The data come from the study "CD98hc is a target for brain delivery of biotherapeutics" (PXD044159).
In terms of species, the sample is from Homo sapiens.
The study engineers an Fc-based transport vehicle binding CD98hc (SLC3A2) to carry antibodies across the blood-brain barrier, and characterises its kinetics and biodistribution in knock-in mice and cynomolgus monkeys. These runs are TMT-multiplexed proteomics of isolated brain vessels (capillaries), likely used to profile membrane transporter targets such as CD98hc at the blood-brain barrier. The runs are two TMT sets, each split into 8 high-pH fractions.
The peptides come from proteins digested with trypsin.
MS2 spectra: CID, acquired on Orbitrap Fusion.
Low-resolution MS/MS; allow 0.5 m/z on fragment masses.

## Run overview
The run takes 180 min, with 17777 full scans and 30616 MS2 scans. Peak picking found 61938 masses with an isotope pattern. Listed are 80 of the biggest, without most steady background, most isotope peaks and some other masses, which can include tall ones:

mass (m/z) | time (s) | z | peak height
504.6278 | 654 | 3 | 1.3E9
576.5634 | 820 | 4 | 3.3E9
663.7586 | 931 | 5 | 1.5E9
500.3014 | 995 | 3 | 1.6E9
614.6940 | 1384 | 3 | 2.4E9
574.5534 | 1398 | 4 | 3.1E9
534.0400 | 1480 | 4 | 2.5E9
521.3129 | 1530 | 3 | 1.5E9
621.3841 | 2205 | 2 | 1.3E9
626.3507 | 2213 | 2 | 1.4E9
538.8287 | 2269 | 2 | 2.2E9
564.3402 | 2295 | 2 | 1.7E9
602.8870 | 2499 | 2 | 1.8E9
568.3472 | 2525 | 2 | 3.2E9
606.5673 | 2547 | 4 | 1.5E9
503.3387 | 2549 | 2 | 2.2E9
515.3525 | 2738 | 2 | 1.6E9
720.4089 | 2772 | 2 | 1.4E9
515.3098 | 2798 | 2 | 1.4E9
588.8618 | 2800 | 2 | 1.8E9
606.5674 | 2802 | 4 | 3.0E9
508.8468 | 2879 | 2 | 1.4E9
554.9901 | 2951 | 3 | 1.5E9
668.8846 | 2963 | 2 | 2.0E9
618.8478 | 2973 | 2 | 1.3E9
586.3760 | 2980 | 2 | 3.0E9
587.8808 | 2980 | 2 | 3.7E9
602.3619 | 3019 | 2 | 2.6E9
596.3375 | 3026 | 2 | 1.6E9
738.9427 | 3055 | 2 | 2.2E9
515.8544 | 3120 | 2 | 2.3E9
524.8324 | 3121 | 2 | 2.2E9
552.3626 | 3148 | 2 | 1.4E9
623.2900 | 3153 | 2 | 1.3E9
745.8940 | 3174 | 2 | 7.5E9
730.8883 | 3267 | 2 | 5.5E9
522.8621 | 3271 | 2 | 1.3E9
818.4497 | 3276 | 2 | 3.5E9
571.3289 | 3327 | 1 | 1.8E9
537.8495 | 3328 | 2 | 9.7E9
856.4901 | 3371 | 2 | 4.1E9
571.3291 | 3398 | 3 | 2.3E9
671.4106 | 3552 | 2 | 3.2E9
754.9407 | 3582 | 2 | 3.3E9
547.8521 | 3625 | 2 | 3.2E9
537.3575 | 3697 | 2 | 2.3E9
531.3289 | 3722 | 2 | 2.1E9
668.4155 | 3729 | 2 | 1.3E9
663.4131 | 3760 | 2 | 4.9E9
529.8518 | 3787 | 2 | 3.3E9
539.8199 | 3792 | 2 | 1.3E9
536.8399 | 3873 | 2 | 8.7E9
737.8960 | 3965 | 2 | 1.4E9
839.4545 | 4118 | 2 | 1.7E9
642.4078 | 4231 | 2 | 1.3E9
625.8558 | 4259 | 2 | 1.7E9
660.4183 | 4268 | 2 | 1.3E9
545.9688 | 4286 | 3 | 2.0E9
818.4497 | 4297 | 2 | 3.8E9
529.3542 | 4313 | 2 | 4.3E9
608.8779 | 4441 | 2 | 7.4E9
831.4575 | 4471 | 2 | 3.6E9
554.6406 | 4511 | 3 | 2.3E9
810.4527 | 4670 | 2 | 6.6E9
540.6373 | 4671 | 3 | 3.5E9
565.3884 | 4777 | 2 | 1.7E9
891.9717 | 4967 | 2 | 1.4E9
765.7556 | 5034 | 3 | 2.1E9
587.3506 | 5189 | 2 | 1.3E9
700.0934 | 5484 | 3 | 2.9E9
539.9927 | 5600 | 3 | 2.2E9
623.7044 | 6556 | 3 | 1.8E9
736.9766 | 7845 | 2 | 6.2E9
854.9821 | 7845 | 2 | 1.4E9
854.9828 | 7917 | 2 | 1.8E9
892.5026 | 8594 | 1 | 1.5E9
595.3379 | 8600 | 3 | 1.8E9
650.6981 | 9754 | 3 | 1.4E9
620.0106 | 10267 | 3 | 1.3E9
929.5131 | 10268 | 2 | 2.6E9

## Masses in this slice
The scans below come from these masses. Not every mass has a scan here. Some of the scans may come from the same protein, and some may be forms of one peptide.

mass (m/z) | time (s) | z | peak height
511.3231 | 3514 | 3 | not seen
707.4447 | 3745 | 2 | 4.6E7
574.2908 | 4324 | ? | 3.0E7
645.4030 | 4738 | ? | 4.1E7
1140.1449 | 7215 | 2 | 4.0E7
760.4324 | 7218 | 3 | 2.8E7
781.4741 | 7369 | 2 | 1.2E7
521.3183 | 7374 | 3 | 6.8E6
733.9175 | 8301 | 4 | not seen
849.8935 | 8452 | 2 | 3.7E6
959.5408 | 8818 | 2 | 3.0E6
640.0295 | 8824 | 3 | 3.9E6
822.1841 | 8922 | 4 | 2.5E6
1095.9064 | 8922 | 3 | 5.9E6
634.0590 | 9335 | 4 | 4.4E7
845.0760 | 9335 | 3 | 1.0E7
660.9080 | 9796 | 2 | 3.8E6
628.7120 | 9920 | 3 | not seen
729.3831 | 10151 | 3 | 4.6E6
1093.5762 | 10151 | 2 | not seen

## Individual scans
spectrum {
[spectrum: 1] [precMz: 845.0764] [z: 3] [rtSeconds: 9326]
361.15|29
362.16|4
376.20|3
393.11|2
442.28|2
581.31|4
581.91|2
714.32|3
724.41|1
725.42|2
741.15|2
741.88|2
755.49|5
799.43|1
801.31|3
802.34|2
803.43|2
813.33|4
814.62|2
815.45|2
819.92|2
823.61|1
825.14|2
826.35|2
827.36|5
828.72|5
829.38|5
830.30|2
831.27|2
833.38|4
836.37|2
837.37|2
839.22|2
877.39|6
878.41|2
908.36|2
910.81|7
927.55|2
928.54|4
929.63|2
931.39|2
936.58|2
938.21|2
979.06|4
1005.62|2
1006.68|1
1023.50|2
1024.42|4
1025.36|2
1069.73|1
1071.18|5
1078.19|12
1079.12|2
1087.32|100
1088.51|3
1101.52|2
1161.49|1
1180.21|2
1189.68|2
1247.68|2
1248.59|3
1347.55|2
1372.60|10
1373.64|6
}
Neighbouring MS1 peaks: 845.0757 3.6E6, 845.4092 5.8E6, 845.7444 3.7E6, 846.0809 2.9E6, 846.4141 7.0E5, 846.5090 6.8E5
Peaks accounted for:
y2	361.15
y5	714.32
y6	877.39
y7	1024.42
y8^2	581.31
y10	1347.55
y17^2	1071.18
b1	393.11
b6	936.58
b7	1023.50
b10	1372.60
b11^2	755.49
b14^2	979.06
b16^2	1087.32
b17^2	1180.21
b12-H2O^2	819.92
b16-H2O^2	1078.19
y2+i	362.16
y6+i	878.41
y7+i	1025.36
b10+i	1373.64
Hits:
1. [TMT6plex]-YPFSIVSYADHFYHTDWR - 99%

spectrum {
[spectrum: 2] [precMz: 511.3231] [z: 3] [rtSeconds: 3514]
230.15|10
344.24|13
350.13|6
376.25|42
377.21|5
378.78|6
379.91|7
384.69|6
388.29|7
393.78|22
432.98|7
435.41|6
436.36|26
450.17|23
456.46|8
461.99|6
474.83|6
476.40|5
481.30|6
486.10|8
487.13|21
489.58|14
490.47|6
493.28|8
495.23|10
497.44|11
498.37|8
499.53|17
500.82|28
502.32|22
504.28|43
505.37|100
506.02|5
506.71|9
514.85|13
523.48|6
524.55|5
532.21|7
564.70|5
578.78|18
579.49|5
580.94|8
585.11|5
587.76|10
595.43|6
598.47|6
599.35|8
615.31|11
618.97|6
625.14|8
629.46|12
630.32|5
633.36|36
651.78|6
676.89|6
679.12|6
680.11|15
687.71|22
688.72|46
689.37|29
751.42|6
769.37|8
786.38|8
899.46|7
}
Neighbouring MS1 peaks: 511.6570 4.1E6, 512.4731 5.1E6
Peaks accounted for:
y1	376.25
y2	504.28
y3	633.36
b2	499.53
b5	786.38
b5^2	393.78
b6	899.46
b6^2	450.17
b7^2	514.85
b8^2	578.78
y3-H2O	615.31
b2-H2O	481.30
b3-NH3	595.43
prec-H2O^3	505.37
y1+i	377.21
Hits:
1. [TMT6plex]-RIISSIEQK[TMT6plex] - 99%

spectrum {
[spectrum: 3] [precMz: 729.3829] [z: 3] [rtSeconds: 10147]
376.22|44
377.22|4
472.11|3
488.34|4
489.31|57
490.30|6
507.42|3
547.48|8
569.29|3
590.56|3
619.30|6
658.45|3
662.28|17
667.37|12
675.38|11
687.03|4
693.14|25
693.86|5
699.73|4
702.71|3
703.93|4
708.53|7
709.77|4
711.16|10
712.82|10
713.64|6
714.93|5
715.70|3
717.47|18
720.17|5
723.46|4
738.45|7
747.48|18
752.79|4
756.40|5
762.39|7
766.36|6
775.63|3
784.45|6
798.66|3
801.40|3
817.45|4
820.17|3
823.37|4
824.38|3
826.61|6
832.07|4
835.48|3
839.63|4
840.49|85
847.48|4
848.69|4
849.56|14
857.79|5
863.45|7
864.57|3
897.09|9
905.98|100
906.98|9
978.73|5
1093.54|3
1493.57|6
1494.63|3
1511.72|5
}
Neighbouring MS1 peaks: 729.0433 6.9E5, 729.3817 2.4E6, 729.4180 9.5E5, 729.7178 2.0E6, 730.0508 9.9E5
Peaks accounted for:
y1	376.22
y2	489.31
y3	675.38
y4	762.39
y5	863.45
y7^2	569.29
y10^2	711.16
y11^2	784.45
b3	619.30
b4	766.36
b5	823.37
b9^2	662.28
b10^2	712.82
b11	1511.72
b11^2	756.40
b12^2	849.56
y3-NH3	658.45
b11-H2O^2	747.48
b12-H2O^2	840.49
b13-H2O^2 or y13-NH3^2	897.09
y5+i	864.57
Hits:
1. [TMT6plex]-FLEFGPENC[Carbamidomethyl]TSWIK[TMT6plex] - 99%

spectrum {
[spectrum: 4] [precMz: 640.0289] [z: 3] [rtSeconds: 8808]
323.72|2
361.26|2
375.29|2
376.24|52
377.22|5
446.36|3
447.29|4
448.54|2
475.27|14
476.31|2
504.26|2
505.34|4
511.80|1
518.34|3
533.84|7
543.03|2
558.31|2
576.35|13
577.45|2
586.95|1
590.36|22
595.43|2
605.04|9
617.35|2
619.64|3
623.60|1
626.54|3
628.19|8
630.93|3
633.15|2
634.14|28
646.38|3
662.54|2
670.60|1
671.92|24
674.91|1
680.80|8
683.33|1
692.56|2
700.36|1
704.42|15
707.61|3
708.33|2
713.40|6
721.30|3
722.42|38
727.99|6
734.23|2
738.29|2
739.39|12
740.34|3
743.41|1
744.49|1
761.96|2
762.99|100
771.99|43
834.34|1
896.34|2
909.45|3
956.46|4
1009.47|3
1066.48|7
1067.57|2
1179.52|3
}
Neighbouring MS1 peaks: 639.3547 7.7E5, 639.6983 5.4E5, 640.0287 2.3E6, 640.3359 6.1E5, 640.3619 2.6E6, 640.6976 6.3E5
Peaks accounted for:
y1	376.24
y2	475.27
y3	576.35
y4	739.39
y6	909.45
y8^2	605.04
b5	896.34
b6	1009.47
b6^2	505.34
b7	1066.48
b7^2	533.84
b8	1179.52
b8^2	590.36
b9^2	671.92
b10^2	722.42
b11^2	771.99
y4-H2O	721.30
y9-H2O^2	646.38
b10-H2O^2	713.40
b11-H2O^2	762.99
prec-H2O^3	634.14
y1+i	377.22
y2+i	476.31
y3+i	577.45
y4+i	740.34
b7+i	1067.57
Hits:
1. [TMT6plex]-SYETWIGIYTVK[TMT6plex] - 99%

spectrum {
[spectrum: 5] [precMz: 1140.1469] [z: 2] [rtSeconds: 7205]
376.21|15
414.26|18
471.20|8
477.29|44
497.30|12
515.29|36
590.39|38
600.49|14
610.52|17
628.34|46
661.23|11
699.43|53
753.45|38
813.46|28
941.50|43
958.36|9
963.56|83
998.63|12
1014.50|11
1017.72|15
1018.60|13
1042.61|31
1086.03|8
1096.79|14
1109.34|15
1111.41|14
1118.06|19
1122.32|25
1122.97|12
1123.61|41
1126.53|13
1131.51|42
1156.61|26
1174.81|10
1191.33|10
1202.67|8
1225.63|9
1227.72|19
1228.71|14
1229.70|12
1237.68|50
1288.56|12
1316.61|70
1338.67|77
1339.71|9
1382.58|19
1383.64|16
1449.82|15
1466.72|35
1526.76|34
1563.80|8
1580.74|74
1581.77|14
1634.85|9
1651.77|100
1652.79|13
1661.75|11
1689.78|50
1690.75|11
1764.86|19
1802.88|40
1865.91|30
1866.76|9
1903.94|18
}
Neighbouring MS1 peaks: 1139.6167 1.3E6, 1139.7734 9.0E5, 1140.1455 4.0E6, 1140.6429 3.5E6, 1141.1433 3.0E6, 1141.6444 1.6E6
Peaks accounted for:
y1	376.21
y2	477.29
y3	590.39
y4	753.45
y6	963.56
y7	1123.61
y8	1237.68
y9	1338.67
y10	1466.72
y11	1580.74
y12	1651.77
y13	1764.86
y14	1865.91
b2	414.26
b3	515.29
b4	628.34
b5	699.43
b6	813.46
b7	941.50
b8	1042.61
b9	1156.61
b10	1316.61
b12	1526.76
b13	1689.78
b14	1802.88
b15	1903.94
y11-NH3	1563.80
y12-NH3	1634.85
b3-H2O	497.30
prec-H2O^2	1131.51
y9+i	1339.71
y11+i	1581.77
y12+i	1652.79
b13+i	1690.75
y14+i	1866.76
Hits:
1. [TMT6plex]-AITIANQTNC[Carbamidomethyl]PLYITK[TMT6plex] - 99%

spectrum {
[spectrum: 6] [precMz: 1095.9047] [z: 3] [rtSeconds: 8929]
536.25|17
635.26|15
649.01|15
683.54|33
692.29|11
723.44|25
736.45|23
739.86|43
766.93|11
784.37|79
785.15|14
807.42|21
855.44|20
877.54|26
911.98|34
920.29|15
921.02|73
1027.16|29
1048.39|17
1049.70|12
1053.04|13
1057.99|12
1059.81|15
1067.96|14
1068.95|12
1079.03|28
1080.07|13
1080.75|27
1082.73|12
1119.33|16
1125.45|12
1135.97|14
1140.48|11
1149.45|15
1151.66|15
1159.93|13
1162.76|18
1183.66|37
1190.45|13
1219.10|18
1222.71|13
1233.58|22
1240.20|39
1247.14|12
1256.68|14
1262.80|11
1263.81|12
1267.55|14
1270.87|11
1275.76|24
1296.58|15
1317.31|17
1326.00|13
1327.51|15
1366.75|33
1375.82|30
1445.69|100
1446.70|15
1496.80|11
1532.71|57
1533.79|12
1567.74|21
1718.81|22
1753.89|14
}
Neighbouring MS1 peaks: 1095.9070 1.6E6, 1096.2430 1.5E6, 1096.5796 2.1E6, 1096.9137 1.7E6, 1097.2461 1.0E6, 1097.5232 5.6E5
Peaks accounted for:
y2	536.25
y3	635.26
y4	736.45
y5	807.42
y9	1233.58
y11	1445.69
y11^2	723.44
y12	1532.71
y12^2	766.93
y13	1718.81
y18^2	1125.45
y20^2	1247.14
b8	1149.45
b9	1296.58
b9^2	649.01
b10^2	692.29
b11	1496.80
b12	1567.74
b12^2	784.37
b13	1753.89
b13^2	877.54
b14^2	921.02
b16^2	1027.16
b19^2	1183.66
b20^2	1240.20
b21^2	1275.76
b22^2	1326.00
b23^2	1375.82
b14-H2O^2	911.98
b22-H2O^2	1317.31
b23-H2O^2	1366.75
y11+i	1446.70
y12+i	1533.79
Hits:
1. [TMT6plex]-LQGHQDQIFSLAWSPDGQQLATVC[Carbamidomethyl]K[TMT6plex] - 99%

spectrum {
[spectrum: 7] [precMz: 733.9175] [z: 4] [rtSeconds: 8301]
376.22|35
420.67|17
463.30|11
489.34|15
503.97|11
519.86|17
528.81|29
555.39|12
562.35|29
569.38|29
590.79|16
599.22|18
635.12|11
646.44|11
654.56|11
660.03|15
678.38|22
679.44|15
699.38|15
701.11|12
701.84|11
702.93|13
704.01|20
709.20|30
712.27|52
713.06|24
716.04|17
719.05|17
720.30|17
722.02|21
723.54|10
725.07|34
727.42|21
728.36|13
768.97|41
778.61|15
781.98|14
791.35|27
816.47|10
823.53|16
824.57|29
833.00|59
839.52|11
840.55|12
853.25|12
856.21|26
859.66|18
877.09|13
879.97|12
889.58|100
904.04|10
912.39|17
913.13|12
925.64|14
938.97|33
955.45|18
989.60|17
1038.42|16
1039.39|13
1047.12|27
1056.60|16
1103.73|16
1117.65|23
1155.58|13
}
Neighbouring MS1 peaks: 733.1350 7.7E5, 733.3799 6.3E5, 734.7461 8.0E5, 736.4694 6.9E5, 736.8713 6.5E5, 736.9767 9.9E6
Peaks accounted for:
y1	376.22
y2	562.35
y3	699.38
y9^2	712.27
y10^2	768.97
y11^2	833.00
y12^2	889.58
y13^2	938.97
y14^2	989.60
y15^2	1047.12
y16^2	1103.73
b5	727.42
b6	840.55
b7	955.45
b8	1056.60
b9	1155.58
b10^2	635.12
b14^2	877.09
b18^2	1117.65
b5+i	728.36
Hits:
1. [TMT6plex]-AGLQQLDTVLQLNERPVEHWK[TMT6plex] - 98%

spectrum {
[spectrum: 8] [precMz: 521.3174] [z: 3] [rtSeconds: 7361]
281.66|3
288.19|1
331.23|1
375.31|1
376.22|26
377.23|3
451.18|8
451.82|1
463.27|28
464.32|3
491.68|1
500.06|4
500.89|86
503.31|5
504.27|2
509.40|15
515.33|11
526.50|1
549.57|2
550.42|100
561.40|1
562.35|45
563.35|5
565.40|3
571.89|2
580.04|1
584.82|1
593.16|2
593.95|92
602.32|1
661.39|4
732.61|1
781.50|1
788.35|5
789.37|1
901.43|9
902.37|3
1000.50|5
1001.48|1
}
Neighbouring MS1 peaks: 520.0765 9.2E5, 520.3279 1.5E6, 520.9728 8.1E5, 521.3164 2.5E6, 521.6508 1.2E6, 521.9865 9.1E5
Peaks accounted for:
y1	376.22
y2	463.27
y3	562.35
y3^2	281.66
y4	661.39
b3	602.32
b5	788.35
b6	901.43
b6^2	451.18
b7	1000.50
b7^2	500.89
b8^2	550.42
b9^2	593.95
prec-H2O^3	515.33
y1+i	377.23
y2+i	464.32
y3+i	563.35
b5+i	789.37
b6+i	902.37
b7+i	1001.48
Hits:
1. [TMT6plex]-QLMADLVVSK[TMT6plex] - 99%

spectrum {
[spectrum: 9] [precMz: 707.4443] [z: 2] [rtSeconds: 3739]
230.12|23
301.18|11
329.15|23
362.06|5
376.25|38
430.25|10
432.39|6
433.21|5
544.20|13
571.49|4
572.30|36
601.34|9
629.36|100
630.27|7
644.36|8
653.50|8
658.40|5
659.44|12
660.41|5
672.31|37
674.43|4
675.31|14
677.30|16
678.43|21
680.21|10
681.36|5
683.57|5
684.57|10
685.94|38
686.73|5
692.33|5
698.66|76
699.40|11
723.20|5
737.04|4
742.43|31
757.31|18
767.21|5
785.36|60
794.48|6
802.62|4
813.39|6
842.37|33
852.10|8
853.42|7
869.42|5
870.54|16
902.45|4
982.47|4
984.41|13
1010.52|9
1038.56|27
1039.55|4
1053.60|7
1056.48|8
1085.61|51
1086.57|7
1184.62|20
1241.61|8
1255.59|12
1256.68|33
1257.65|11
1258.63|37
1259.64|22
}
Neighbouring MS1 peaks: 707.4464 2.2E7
Peaks accounted for:
y1	376.25
y3	572.30
y4	629.36
y5	742.43
y6	870.54
y7	984.41
y8	1085.61
b1	329.15
b2	430.25
b3	544.20
b4	672.31
b5	785.36
b6	842.37
b8	1038.56
y6-NH3	853.42
a1	301.18
a4	644.36
a8	1010.52
prec-H2O^2	698.66
prec-NH3^2	699.40
y4+i	630.27
b8+i	1039.55
y8+i	1086.57
Hits:
1. [TMT6plex]-VTNQIGPVK[TMT6plex] - 99%

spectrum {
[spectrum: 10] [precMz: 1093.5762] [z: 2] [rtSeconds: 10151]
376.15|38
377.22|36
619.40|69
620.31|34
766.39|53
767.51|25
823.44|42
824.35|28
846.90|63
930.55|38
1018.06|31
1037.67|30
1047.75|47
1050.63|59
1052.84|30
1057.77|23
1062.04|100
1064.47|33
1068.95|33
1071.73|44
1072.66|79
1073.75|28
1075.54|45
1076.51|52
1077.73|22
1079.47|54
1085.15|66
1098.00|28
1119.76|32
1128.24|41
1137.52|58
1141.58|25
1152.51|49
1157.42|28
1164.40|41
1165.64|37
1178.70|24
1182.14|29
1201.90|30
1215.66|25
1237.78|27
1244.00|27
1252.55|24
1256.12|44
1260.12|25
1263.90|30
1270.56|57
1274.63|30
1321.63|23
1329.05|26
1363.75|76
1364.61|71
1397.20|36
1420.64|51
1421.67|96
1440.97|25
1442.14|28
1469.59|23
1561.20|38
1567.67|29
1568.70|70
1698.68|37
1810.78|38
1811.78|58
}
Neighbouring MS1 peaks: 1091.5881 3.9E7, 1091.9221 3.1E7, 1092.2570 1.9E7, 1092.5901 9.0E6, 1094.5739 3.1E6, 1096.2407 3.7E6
The same neutral mass as scan 3, in a different charge state and at about the same time. Recurring here: that scan's b3, b4, b5 and y1.
Peaks accounted for:
y1	376.15
y7	1137.52
y9	1363.75
y10	1420.64
y11	1567.67
b3	619.40
b4	766.39
b5	823.44
b13	1810.78
b3+i	620.31
b4+i	767.51
b5+i	824.35
y9+i	1364.61
Hits:
1. [TMT6plex]-FLEFGPENC[Carbamidomethyl]TSWIK[TMT6plex] - 90%

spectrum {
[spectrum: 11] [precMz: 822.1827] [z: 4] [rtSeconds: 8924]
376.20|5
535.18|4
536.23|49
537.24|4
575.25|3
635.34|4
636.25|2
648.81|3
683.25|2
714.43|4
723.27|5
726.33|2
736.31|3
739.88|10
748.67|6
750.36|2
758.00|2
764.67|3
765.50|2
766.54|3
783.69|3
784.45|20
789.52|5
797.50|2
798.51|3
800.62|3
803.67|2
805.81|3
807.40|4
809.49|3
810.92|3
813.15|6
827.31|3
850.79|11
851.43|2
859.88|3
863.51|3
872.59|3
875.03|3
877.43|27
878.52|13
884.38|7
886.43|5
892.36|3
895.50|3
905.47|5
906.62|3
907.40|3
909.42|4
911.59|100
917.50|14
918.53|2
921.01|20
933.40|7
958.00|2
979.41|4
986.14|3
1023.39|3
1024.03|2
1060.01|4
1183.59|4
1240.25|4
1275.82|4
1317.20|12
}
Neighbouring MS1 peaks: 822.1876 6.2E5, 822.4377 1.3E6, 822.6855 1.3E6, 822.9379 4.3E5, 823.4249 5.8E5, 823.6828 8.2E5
Same neutral mass as scan 6, in a different charge state and at about the same time. Shared peaks include that scan's b14^2, b19^2, b20^2, b21^2, y2, y3, y4 and y5.
Peaks accounted for:
y1	376.20
y2	536.23
y3	635.34
y4	736.31
y5	807.40
y13^2	859.88
y14^2	895.50
b12^2	784.45
b13^2	877.43
b14^2	921.01
b19^2	1183.59
b20^2	1240.25
b21^2	1275.82
y13-H2O^2	850.79
b11-H2O^2	739.88
b22-H2O^2	1317.20
y2+i	537.24
Hits:
1. [TMT6plex]-LQGHQDQIFSLAWSPDGQQLATVC[Carbamidomethyl]K[TMT6plex] - 99%

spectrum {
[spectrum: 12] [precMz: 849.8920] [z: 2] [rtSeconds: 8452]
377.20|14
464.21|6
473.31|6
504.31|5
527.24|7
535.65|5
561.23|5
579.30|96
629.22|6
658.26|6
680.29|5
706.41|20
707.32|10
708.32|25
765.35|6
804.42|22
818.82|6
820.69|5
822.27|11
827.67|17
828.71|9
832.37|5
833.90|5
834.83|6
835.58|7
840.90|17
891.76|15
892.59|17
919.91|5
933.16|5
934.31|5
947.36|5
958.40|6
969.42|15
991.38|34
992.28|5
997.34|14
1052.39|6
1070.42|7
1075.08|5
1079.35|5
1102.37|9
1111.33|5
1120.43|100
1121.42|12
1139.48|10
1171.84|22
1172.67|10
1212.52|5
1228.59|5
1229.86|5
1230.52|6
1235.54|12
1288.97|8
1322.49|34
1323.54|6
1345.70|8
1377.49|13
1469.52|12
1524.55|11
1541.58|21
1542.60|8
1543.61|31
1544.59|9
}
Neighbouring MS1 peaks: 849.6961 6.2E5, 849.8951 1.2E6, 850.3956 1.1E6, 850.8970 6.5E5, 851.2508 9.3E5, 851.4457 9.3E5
Peaks accounted for:
y4	629.22
y8	991.38
y9	1120.43
y10	1235.54
y11	1322.49
b1	377.20
b2	464.21
b3	579.30
b4	708.32
b5	765.35
b6	822.27
b7	969.42
b8	1070.42
b9	1230.52
b10	1377.49
b11	1524.55
y9-H2O	1102.37
b3-H2O	561.23
b6-H2O	804.42
b8-H2O	1052.39
b9-H2O	1212.52
a4	680.29
prec-H2O^2	840.90
y8+i	992.28
y9+i	1121.42
y11+i	1323.54
Hits:
1. [TMT6plex]-FSDEGGFTC[Carbamidomethyl]FFR - 99%

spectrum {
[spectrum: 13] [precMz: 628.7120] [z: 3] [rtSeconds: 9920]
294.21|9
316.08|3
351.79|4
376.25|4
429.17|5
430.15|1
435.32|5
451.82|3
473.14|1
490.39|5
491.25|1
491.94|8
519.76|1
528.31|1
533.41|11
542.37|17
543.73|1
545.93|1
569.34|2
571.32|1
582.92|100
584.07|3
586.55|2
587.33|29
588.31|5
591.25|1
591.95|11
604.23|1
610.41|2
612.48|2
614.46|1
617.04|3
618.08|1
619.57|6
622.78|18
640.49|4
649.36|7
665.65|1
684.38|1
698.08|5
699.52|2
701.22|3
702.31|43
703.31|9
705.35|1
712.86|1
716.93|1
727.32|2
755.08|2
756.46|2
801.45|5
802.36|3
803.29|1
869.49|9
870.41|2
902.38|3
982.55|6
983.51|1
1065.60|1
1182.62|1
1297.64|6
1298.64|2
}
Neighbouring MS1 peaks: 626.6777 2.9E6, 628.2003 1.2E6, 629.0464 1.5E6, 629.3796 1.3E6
Peaks accounted for:
y1	376.25
y2	490.39
y3	587.33
y3^2	294.21
y4	702.31
y4^2	351.79
y5	801.45
y6	902.38
y6^2	451.82
b6	869.49
b6^2	435.32
b7	982.55
b7^2	491.94
b8^2	542.37
b9^2	591.95
b10	1297.64
b10^2	649.36
b11^2	698.08
b12^2	755.08
y3-H2O	569.34
b8-H2O^2	533.41
b9-H2O^2	582.92
b10-H2O^2	640.49
prec-H2O^3	622.78
y2+i	491.25
y3+i	588.31
y4+i	703.31
y5+i	802.36
b6+i	870.41
b7+i	983.51
b10+i	1298.64
Hits:
1. [TMT6plex]-DLIQGLLTVDPNK[TMT6plex] - 99%

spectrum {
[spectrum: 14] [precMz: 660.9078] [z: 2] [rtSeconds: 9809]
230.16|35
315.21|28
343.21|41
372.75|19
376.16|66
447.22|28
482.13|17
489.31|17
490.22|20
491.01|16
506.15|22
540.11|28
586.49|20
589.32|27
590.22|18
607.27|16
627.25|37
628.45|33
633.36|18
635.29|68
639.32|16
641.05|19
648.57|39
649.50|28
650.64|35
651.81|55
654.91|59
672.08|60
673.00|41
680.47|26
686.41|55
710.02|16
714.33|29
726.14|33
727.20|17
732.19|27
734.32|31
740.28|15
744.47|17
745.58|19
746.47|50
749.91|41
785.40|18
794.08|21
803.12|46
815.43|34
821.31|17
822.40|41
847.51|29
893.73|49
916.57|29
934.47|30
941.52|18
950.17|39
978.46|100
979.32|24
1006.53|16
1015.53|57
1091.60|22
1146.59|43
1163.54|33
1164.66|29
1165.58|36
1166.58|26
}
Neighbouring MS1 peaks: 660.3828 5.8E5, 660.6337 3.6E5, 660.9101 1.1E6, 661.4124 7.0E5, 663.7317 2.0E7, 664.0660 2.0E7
Peaks accounted for:
y6	686.41
y7	815.43
y8	978.46
b1	343.21
b2	506.15
b3	635.29
b4	734.32
b5	847.51
b6	934.47
b8	1146.59
b6-H2O	916.57
b7-H2O	1015.53
a1	315.21
a3	607.27
prec-H2O^2	651.81
y8+i	979.32
Hits:
1. [TMT6plex]-IYEVLSVIR - 99%

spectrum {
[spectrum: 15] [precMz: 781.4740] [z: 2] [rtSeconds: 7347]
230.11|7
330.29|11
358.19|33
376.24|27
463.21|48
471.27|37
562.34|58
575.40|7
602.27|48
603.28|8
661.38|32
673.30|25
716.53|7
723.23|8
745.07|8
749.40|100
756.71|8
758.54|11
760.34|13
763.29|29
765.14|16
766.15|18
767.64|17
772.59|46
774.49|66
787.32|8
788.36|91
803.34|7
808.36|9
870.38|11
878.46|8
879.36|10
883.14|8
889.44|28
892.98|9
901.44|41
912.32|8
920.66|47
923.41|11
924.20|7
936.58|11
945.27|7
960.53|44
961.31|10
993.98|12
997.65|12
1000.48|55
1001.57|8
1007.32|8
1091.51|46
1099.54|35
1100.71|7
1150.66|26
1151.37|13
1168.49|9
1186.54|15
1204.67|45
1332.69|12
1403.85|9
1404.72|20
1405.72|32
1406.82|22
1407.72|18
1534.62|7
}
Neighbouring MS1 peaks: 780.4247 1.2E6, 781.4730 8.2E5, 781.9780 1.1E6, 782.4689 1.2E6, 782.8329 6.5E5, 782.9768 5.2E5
The same neutral mass as scan 8, in a different charge state and at about the same time. The peaks in common include scan 8's b3, b5, b6, b7, y1, y2, y3 and y4.
Peaks accounted for:
y1	376.24
y2	463.21
y3	562.34
y4	661.38
y5	774.49
y6	889.44
y7	960.53
y8	1091.51
y9	1204.67
b1	358.19
b2	471.27
b3	602.27
b4	673.30
b5	788.36
b6	901.44
b7	1000.48
b8	1099.54
b9	1186.54
a1	330.29
a5	760.34
prec-H2O^2	772.59
b3+i	603.28
b7+i	1001.57
b8+i	1100.71
Hits:
1. [TMT6plex]-QLMADLVVSK[TMT6plex] - 99%

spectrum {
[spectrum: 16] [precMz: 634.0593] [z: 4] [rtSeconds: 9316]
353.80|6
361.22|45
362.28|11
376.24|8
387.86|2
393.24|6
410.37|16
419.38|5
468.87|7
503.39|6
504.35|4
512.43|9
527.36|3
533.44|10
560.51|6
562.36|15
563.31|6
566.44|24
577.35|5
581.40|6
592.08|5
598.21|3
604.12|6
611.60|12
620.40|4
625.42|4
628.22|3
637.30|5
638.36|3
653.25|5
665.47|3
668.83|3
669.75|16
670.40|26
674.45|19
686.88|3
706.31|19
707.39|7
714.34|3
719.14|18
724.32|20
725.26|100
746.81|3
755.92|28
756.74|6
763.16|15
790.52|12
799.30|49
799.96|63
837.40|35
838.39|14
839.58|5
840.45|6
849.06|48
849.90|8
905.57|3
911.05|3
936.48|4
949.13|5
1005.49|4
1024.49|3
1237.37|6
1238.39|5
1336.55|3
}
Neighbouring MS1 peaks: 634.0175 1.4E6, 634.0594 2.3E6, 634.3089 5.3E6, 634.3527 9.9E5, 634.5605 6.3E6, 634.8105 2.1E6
Same neutral mass as scan 1, at another charge and at about the same time. Recurring here: scan 1's b1, b6, y2, y5, y7 and y8^2.
Peaks accounted for:
y2	361.22
y4	577.35
y5	714.34
y7	1024.49
y8^2	581.40
y10^2	674.45
y12^2	799.30
y12^3	533.44
y13^2	849.06
y13^3	566.44
y14^2	905.57
y15^2	949.13
b1	393.24
b3	637.30
b4	724.32
b5	837.40
b6	936.48
b16^3	725.26
y12-H2O^2	790.52
b4-H2O	706.31
b7-H2O	1005.49
y2+i	362.28
b4-H2O+i	707.39
b5+i	838.39
Hits:
1. [TMT6plex]-YPFSIVSYADHFYHTDWR - 99%

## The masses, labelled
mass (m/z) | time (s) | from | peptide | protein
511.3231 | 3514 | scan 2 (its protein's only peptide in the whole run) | [TMT6plex]-RIISSIEQK[TMT6plex] | YWHAE (rests on one peptide)
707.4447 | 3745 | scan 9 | [TMT6plex]-VTNQIGPVK[TMT6plex] | NID2
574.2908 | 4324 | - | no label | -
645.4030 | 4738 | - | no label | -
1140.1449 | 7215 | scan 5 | [TMT6plex]-AITIANQTNC[Carbamidomethyl]PLYITK[TMT6plex] | DPYSL2
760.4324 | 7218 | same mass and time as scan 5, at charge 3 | [TMT6plex]-AITIANQTNC[Carbamidomethyl]PLYITK[TMT6plex] | DPYSL2
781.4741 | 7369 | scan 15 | [TMT6plex]-QLMADLVVSK[TMT6plex] | SYN3
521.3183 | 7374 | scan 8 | [TMT6plex]-QLMADLVVSK[TMT6plex] | SYN3
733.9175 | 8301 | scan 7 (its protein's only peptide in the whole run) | [TMT6plex]-AGLQQLDTVLQLNERPVEHWK[TMT6plex] | RGS3 (rests on one peptide)
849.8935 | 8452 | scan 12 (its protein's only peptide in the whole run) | [TMT6plex]-FSDEGGFTC[Carbamidomethyl]FFR | MOG (rests on one peptide)
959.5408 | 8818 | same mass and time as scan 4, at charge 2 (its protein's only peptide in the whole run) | [TMT6plex]-SYETWIGIYTVK[TMT6plex] | EPDR1 (rests on one peptide)
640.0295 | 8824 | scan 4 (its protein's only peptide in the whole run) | [TMT6plex]-SYETWIGIYTVK[TMT6plex] | EPDR1 (rests on one peptide)
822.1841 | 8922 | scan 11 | [TMT6plex]-LQGHQDQIFSLAWSPDGQQLATVC[Carbamidomethyl]K[TMT6plex] | CORO7
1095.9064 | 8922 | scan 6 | [TMT6plex]-LQGHQDQIFSLAWSPDGQQLATVC[Carbamidomethyl]K[TMT6plex] | CORO7
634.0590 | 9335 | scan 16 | [TMT6plex]-YPFSIVSYADHFYHTDWR | NID2
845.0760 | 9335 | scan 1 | [TMT6plex]-YPFSIVSYADHFYHTDWR | NID2
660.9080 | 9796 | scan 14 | [TMT6plex]-IYEVLSVIR | DPYSL2
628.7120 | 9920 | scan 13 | [TMT6plex]-DLIQGLLTVDPNK[TMT6plex] | RPS6KA5
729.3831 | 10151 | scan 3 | [TMT6plex]-FLEFGPENC[Carbamidomethyl]TSWIK[TMT6plex] | CRNKL1
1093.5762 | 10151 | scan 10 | [TMT6plex]-FLEFGPENC[Carbamidomethyl]TSWIK[TMT6plex] | CRNKL1

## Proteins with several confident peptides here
- Scans 1, 9 and 16: 2 peptides of Nidogen-2 (NID2, Q14112). These scans cover residues 744-752 and 1317-1334 of its 1375 residues.
- Scans 5 and 14: 2 peptides of Dihydropyrimidinase-related protein 2 (DPYSL2, Q16555). These scans cover residues 181-189 and 239-254 of its 572 residues.